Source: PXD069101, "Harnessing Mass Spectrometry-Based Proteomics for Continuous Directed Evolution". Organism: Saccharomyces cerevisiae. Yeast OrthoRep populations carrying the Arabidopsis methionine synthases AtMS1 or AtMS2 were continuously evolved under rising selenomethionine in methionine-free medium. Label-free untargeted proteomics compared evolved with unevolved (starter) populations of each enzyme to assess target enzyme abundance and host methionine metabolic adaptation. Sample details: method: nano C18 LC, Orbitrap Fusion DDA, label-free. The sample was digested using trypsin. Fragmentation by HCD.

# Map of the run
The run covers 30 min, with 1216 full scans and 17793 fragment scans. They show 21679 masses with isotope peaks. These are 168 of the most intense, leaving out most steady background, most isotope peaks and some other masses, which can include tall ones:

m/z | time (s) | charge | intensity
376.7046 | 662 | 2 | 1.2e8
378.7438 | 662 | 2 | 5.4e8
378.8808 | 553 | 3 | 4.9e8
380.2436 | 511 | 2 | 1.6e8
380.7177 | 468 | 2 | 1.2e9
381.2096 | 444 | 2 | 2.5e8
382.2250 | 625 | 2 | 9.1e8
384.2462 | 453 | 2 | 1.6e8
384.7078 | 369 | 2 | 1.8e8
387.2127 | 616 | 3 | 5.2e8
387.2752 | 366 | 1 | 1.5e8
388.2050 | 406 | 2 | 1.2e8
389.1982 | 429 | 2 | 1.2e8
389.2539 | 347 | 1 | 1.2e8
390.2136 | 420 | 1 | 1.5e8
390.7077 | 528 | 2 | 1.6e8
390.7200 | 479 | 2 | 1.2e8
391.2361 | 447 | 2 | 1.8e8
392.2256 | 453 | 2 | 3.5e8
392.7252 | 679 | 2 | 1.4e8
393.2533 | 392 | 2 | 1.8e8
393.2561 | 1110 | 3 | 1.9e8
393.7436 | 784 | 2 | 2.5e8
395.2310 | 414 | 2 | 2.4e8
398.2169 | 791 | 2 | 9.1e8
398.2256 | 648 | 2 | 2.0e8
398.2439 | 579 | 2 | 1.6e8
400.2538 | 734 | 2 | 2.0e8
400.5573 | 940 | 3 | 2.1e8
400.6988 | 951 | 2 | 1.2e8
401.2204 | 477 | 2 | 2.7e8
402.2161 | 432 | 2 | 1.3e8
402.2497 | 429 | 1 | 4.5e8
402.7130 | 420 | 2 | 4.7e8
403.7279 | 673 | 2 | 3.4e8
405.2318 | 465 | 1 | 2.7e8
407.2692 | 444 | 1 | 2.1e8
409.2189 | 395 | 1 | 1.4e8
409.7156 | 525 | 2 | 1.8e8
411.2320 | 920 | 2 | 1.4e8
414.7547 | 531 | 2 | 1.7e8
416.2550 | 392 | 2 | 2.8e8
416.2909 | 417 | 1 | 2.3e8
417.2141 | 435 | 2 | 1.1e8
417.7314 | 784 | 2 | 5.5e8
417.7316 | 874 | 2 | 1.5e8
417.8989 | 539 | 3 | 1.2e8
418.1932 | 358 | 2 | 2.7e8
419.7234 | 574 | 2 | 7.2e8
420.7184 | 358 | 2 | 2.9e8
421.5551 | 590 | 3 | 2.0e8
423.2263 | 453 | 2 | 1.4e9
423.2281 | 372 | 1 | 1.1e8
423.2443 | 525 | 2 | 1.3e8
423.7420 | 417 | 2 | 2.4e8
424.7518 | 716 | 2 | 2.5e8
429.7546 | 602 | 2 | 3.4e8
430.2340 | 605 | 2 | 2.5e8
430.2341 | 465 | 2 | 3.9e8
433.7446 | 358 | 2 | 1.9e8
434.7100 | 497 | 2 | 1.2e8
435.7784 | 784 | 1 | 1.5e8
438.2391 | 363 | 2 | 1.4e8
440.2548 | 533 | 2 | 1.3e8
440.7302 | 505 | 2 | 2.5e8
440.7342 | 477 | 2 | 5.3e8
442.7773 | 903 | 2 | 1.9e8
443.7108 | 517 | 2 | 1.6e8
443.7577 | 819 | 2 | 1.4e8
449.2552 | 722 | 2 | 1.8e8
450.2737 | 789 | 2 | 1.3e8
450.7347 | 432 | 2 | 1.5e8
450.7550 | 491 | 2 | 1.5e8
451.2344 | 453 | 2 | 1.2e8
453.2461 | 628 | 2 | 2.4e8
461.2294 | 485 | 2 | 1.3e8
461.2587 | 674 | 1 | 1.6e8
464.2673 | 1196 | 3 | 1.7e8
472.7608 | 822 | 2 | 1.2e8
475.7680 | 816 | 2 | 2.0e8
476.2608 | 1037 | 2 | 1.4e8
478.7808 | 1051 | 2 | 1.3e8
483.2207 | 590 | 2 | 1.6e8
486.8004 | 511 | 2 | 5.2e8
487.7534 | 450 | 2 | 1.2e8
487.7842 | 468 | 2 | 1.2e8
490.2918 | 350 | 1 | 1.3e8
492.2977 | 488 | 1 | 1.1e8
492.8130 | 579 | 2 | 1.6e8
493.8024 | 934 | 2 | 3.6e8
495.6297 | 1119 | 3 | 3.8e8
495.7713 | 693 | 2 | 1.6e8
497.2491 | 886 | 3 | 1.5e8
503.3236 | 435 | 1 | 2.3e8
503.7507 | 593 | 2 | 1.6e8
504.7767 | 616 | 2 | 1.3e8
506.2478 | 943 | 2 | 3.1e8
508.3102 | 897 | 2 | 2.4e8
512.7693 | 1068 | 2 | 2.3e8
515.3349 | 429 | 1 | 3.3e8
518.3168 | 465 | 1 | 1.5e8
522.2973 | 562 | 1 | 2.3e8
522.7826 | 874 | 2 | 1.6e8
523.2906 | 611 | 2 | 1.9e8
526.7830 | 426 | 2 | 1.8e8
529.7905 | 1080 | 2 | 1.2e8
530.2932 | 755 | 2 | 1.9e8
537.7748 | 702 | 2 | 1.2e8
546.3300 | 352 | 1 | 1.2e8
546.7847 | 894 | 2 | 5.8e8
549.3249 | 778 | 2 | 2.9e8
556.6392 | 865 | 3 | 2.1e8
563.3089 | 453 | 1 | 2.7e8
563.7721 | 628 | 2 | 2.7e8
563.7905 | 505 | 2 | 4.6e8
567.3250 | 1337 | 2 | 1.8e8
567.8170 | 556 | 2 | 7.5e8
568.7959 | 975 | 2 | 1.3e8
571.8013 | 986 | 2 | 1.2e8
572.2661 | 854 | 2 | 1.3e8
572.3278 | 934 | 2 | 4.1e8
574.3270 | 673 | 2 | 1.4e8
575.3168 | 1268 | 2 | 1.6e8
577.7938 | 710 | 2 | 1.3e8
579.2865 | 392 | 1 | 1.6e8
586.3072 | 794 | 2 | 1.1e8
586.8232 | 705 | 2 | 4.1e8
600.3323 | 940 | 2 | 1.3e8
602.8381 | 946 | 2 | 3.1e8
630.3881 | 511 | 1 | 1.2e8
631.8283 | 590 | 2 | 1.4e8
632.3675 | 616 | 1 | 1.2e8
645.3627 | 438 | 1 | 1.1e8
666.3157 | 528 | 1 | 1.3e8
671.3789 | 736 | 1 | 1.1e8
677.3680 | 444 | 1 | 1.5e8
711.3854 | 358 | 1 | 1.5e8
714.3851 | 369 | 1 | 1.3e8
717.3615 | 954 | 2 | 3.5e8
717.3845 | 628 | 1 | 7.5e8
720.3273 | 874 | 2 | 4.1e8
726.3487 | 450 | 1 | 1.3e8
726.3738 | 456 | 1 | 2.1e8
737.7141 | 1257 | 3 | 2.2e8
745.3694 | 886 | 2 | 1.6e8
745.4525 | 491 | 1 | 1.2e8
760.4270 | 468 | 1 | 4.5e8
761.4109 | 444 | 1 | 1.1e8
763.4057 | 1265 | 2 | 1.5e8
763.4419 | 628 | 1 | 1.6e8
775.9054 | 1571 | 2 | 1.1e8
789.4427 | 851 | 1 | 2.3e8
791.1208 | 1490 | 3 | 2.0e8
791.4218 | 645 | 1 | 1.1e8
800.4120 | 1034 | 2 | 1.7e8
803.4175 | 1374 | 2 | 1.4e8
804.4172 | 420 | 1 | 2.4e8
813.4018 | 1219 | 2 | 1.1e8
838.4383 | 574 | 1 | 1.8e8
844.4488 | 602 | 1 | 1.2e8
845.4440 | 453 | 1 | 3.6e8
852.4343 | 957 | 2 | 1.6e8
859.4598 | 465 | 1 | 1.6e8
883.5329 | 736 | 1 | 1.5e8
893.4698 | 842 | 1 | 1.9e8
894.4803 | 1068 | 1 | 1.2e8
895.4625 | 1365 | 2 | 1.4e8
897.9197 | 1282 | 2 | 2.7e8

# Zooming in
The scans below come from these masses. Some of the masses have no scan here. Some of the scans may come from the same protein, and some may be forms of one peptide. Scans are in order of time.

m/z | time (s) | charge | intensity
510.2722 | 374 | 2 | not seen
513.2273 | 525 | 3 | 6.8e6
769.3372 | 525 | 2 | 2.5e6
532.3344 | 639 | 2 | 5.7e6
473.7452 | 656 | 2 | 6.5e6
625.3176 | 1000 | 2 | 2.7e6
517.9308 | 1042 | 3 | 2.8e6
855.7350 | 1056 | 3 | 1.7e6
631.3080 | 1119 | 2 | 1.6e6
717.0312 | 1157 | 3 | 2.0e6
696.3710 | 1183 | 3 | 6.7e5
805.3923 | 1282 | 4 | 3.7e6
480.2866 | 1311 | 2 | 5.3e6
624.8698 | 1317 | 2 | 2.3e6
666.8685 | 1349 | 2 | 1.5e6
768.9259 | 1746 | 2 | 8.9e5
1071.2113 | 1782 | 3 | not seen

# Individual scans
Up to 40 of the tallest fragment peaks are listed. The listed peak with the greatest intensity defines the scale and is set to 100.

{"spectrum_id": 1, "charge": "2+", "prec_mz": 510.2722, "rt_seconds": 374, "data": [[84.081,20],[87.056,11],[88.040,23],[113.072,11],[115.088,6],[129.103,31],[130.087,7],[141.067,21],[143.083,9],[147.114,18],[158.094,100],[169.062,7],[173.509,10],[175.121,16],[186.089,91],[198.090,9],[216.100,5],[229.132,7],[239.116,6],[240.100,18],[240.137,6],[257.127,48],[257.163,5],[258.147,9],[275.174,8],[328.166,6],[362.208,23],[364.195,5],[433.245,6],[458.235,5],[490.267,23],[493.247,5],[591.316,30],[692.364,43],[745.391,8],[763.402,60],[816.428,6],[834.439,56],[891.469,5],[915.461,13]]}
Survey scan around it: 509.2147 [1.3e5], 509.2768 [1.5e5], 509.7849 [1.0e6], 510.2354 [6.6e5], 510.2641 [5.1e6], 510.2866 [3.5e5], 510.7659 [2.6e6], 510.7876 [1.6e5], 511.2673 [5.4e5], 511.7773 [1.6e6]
Peptide call: not identified

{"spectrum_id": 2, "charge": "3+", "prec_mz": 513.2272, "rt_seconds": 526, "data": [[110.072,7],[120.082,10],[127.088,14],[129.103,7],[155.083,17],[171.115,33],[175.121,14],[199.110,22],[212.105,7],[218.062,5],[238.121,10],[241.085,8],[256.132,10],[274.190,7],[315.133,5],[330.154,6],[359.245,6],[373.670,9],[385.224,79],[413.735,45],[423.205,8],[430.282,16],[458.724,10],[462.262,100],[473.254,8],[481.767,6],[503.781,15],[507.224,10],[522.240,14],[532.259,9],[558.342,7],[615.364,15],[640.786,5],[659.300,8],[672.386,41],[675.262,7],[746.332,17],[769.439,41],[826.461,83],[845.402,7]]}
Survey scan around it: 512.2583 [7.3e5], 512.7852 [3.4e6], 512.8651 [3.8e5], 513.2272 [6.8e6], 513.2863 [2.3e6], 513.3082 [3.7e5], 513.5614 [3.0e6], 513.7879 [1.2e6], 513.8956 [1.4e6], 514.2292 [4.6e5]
Peptide call: QEGC(cam)FAVSHGC(cam)TGK [near certain]
From: Argininosuccinate synthase (ARG1, P22768)
Matched peaks:
ion	m/z
immonium H	110.072
immonium F	120.082
y1-H2O	129.103
b2-NH3	241.085
b3	315.133
y6^2	330.154
y7^2	373.670
y8^2	423.205
y9^2	458.724
p-H2O^3	507.224
y5	522.240
y10^2	532.259
y12^2	640.786
y6	659.300
b6-H2O	675.262
y7	746.332
y8	845.402

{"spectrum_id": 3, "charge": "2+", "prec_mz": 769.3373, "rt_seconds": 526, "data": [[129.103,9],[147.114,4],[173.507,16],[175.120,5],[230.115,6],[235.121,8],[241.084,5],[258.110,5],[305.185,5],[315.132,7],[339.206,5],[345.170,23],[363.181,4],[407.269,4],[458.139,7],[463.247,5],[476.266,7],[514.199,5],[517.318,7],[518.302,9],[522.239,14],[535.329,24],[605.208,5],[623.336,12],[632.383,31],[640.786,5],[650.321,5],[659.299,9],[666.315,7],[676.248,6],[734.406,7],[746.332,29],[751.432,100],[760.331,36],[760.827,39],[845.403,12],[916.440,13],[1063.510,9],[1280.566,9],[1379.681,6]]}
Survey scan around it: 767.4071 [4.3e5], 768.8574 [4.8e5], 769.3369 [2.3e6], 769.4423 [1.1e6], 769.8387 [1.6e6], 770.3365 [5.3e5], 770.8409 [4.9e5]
The same neutral mass as scan 2, at another charge and at about the same time. The peaks in common include scan 2's b3, y5, y6, y7, y8 and y12^2.
Peptide call: QEGC(cam)FAVSHGC(cam)TGK [near certain]
From: Argininosuccinate synthase (ARG1, P22768)
Matched peaks:
ion	m/z
y1-H2O	129.103
y1	147.114
a2	230.115
b2-NH3	241.084
b2	258.110
y3	305.185
b3	315.132
b4-NH3	458.139
y5	522.239
b5-NH3	605.208
y12^2	640.786
y6	659.299
b6-NH3	676.248
y7	746.332
p-H2O^2	760.331
p-NH3^2	760.827
y8	845.403
y9	916.440
y10	1063.510
y12	1280.566

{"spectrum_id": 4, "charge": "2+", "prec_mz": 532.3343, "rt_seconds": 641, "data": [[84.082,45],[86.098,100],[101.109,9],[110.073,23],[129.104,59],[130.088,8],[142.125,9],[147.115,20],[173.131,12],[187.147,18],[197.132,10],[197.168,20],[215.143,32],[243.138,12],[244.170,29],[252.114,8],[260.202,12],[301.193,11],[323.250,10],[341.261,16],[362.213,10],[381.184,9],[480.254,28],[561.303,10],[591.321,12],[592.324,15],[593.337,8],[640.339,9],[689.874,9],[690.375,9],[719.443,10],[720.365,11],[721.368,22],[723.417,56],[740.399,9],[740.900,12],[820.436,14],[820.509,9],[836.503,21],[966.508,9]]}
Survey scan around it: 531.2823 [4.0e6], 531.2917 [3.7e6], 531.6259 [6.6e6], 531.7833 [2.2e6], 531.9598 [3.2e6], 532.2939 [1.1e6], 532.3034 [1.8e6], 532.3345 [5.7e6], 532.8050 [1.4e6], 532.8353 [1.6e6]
Peptide call: KVLPGPEVPK [likely]
From: 6-phosphogluconate dehydrogenase, decarboxylating 1 (GND1, P38720), if the peptide is right
Matched peaks:
ion	m/z
immonium K-NH3	84.082
immonium L/I	86.098
a1	101.109
y1-H2O	129.104
y1-NH3	130.088
y1	147.115
y2	244.170
b3-H2O	323.250
b3	341.261
y7^2	362.213
int. PGPE	381.184
int. PGPEV	480.254
y7	723.417
b8	820.509
y8	836.503

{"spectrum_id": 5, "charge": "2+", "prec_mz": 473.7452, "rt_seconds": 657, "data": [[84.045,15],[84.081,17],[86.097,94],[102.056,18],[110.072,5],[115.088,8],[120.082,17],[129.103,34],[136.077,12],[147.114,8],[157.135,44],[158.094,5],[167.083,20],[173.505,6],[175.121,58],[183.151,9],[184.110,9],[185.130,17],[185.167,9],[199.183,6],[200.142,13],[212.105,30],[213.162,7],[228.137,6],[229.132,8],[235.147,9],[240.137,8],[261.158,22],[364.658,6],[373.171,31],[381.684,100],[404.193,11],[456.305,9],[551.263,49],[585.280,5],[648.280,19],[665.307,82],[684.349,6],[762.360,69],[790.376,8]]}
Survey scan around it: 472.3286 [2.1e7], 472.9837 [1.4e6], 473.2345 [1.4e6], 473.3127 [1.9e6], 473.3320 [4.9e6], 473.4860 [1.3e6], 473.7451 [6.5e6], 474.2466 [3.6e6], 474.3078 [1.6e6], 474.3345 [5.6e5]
Peptide call: LAPNFNDR [near certain]
From: Phenylalanine--tRNA ligase beta subunit (FRS1, P15624)
Matched peaks:
ion	m/z
immonium L/I	86.097
immonium F	120.082
a2	157.135
y1-NH3	158.094
y1	175.121
int. PN-CO	184.110
b2	185.130
int. PN	212.105
y6-NH3^2	373.171
y6^2	381.684
y3	404.193
y4	551.263
y5-NH3	648.280
y5	665.307
y6	762.360

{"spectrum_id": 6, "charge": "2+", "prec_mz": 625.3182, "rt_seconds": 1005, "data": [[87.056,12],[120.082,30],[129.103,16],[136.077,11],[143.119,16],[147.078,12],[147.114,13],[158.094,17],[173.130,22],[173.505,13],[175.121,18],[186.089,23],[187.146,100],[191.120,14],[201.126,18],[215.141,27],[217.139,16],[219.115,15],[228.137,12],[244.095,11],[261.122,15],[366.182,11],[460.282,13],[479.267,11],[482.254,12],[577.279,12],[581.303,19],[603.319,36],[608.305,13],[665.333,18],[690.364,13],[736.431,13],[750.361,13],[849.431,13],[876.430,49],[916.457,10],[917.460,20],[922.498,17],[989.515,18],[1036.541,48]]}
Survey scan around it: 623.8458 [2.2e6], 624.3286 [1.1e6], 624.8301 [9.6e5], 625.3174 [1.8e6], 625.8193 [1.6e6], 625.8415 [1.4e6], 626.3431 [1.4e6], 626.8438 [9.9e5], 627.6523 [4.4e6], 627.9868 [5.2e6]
Peptide call: NPHDIIEGINAG [very likely]
From: Large ribosomal subunit protein uL11A (RPL12A, P0CX53)
Matched peaks:
ion	m/z
a1	87.056
y2	147.078
y3-NH3	244.095
y3	261.122
b5	577.279
b6	690.364
b8	876.430
b9	989.515

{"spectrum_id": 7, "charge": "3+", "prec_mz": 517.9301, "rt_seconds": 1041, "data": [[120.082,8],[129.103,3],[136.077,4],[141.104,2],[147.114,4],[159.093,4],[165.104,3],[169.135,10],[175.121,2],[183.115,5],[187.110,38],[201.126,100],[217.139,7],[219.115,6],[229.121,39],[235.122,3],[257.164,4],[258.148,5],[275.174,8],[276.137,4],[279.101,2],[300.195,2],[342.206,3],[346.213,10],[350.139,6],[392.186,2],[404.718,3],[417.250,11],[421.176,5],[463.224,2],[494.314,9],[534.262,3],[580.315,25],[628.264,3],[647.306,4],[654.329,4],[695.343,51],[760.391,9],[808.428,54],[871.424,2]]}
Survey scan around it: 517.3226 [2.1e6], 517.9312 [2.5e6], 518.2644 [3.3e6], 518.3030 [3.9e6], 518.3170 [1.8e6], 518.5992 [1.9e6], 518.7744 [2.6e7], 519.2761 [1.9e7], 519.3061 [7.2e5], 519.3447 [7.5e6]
Peptide call: LMPGGSEEAWPHIK [toss-up]
From: 6-phosphogluconate dehydrogenase, decarboxylating 1 (GND1, P38720), if the peptide is right
Matched peaks:
ion	m/z
y1-H2O	129.103
y1	147.114
immonium W	159.093
a2	217.139
y4	494.314
y12^2	654.329

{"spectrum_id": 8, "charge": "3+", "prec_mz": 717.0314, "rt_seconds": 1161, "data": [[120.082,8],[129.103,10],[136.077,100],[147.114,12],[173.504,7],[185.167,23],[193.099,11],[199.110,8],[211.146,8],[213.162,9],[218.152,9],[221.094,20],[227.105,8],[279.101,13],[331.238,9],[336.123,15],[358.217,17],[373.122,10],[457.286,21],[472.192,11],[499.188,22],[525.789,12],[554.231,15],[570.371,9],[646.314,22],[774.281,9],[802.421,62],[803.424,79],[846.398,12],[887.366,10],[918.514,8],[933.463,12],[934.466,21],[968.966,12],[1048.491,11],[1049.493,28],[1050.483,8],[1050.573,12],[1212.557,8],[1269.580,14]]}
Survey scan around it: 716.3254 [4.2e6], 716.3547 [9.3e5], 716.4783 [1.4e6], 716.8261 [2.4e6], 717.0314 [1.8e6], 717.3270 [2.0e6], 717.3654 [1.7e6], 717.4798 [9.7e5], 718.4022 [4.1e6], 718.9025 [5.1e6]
Peptide call: VLPEC(cam)ASDNLPVDKDIHIN [toss-up]
From: 6-phosphogluconate dehydrogenase, decarboxylating 1 (GND1, P38720), if the peptide is right
Matched peaks:
ion	m/z
a2	185.167
b2	213.162
y9^2	525.789
y17^2	968.966
y9	1050.573

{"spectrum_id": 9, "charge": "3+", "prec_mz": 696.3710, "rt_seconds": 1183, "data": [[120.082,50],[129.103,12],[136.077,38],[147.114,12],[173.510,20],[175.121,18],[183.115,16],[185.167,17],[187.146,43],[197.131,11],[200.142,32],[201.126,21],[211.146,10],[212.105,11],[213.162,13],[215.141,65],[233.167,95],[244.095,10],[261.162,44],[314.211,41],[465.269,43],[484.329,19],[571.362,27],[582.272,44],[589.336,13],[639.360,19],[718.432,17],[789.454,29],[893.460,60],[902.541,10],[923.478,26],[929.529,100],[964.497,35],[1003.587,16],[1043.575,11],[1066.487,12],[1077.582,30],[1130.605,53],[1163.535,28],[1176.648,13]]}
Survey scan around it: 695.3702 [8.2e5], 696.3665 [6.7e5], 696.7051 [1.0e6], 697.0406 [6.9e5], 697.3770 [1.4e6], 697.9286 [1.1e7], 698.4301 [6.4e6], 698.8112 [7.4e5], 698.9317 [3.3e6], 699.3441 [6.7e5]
Peptide call: IQEYIDRGEEVPQELIR [toss-up]
From: tRNA (guanine(9)-N1)-methyltransferase (TRM10, Q12400), if the peptide is right
Matched peaks:
ion	m/z
immonium Y	136.077
y1	175.121
y15^2	923.478

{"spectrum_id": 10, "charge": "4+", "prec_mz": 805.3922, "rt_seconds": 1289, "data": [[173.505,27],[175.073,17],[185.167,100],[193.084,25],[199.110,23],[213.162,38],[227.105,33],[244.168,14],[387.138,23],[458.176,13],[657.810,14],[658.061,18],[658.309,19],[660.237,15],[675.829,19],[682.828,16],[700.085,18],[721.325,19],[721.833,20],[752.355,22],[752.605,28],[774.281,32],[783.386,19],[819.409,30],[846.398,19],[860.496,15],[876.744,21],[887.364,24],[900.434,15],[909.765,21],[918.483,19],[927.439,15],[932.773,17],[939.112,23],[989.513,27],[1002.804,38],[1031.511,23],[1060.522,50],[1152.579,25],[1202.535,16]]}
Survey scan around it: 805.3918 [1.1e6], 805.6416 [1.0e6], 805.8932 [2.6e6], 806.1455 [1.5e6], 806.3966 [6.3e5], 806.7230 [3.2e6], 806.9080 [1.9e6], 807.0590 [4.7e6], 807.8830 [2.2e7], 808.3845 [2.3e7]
Peptide call: VLPEC(cam)ASDNLPVDKDIHINWTGHGGNVSSS [toss-up]
From: 6-phosphogluconate dehydrogenase, decarboxylating 1 (GND1, P38720), if the peptide is right
Matched peaks:
ion	m/z
y2-H2O	175.073
a2	185.167
y2	193.084
b2	213.162
int. PEC(cam)	387.138
int. PEC(cam)A	458.176
y13^2	658.309
int. PEC(cam)ASD	660.237
y28^4	752.355
y28^4 isotope	752.605
y15^2	783.386
y26^3	927.439
y28^3	1002.804
y20^2	1060.522
y12	1202.535

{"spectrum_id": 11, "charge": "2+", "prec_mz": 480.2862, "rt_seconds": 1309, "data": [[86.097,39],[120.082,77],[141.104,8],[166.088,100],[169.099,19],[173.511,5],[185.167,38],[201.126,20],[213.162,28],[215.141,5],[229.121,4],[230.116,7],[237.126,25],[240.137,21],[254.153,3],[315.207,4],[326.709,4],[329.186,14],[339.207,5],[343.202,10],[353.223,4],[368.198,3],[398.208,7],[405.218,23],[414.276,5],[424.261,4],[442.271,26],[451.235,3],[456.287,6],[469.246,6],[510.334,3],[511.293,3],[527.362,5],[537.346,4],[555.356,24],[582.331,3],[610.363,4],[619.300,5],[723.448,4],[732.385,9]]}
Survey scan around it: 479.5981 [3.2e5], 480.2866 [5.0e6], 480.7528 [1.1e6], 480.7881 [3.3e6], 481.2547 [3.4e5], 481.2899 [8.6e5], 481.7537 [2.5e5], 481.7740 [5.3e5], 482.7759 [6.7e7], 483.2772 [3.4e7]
Peptide call: VIITGAPAAF [likely]
From: Peroxiredoxin AHP1 (AHP1, P38013), if the peptide is right
Matched peaks:
ion	m/z
immonium L/I	86.097
immonium F	120.082
int. AP-CO	141.104
y1	166.088
int. AP	169.099
a2	185.167
b2	213.162
int. IT	215.141
int. TGA	230.116
y2	237.126
int. APA	240.137
int. ITGA	343.202
y4	405.218
a6	527.362
b6-H2O	537.346
b6	555.356
b8	723.448

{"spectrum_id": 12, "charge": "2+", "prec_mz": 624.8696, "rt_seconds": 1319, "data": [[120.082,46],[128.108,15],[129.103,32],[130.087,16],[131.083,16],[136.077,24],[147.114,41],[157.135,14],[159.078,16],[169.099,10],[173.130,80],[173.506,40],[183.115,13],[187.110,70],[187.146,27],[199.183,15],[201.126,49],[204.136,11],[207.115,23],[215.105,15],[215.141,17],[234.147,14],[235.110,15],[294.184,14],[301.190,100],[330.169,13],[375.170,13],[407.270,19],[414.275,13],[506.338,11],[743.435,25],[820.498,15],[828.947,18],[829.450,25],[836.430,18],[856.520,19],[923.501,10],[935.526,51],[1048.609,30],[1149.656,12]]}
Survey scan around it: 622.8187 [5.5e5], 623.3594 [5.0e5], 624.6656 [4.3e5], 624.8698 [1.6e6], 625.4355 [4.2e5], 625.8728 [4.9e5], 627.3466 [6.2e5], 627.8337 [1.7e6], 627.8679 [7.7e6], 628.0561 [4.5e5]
Peptide call: VTIDSNIVFIK [near certain]
From: Vacuolar transporter chaperone complex subunit 2 (VTC2, P43585)
Matched peaks:
ion	m/z
immonium F	120.082
y1-H2O	129.103
y1-NH3	130.087
y1	147.114
a2	173.130
b2-H2O	183.115
b2	201.126
int. TID	330.169
y3	407.270
y4	506.338
y7	820.498
y8	935.526
y9	1048.609
y10	1149.656

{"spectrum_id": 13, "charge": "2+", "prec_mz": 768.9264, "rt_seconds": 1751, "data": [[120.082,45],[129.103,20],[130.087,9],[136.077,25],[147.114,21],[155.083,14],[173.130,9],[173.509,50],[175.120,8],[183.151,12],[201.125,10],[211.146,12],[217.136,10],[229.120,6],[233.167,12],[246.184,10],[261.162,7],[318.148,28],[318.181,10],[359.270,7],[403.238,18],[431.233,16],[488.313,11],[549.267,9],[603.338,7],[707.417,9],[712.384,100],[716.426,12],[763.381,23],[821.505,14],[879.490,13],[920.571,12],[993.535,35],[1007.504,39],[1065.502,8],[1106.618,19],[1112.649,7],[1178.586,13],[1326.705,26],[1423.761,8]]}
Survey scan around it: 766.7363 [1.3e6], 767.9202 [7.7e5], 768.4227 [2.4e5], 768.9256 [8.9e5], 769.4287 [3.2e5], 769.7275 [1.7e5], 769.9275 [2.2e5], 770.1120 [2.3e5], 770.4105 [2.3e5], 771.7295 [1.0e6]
Peptide call: IPGYINYLDELVK [near certain]
From: Peroxiredoxin AHP1 (AHP1, P38013)
Matched peaks:
ion	m/z
y1-H2O	129.103
y1-NH3	130.087
immonium Y	136.077
y1	147.114
int. PG	155.083
a2	183.151
int. LD-CO	201.125
b2	211.146
int. LD	229.120
y2	246.184
int. PGY	318.148
y3	359.270
a4	403.238
b4	431.233
y4	488.313
y5	603.338
y12^2	712.384
y6	716.426
y7	879.490
y8	993.535
y9	1106.618
b10	1178.586
y11	1326.705
y12	1423.761

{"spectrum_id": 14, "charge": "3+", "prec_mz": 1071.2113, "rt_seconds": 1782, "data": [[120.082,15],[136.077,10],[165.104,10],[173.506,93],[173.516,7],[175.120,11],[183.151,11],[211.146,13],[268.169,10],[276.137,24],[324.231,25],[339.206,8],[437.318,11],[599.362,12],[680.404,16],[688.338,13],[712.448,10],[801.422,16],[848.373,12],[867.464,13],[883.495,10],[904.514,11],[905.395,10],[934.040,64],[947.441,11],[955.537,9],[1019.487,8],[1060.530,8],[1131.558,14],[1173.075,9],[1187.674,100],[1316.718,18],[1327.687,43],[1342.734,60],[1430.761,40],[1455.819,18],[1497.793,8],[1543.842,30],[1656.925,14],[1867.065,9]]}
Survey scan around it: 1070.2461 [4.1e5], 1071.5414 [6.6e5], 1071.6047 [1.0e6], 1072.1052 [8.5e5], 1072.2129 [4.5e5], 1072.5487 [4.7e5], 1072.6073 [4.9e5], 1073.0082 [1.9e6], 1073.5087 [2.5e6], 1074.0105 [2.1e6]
Peptide call: unidentified

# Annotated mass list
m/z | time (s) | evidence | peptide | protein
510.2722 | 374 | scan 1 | unknown | -
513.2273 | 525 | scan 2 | QEGC(cam)FAVSHGC(cam)TGK | ARG1
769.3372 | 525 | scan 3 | QEGC(cam)FAVSHGC(cam)TGK | ARG1
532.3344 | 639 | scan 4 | KVLPGPEVPK (uncertain) | GND1, if the peptide is right
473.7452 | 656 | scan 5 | LAPNFNDR | FRS1
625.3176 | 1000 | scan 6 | NPHDIIEGINAG | RPL12A
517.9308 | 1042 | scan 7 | LMPGGSEEAWPHIK (only a guess) | GND1, if the peptide is right
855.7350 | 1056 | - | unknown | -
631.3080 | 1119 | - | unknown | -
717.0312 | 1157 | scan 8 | VLPEC(cam)ASDNLPVDKDIHIN (only a guess) | GND1, if the peptide is right
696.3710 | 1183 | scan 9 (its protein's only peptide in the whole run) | IQEYIDRGEEVPQELIR (uncertain) | TRM10, if the peptide is right (rests on one peptide)
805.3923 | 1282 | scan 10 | VLPEC(cam)ASDNLPVDKDIHINWTGHGGNVSSS (uncertain) | GND1, if the peptide is right
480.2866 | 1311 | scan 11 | VIITGAPAAF (uncertain) | AHP1, if the peptide is right
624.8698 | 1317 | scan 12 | VTIDSNIVFIK | VTC2
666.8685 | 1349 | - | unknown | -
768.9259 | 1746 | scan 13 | IPGYINYLDELVK | AHP1
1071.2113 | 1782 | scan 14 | unknown | -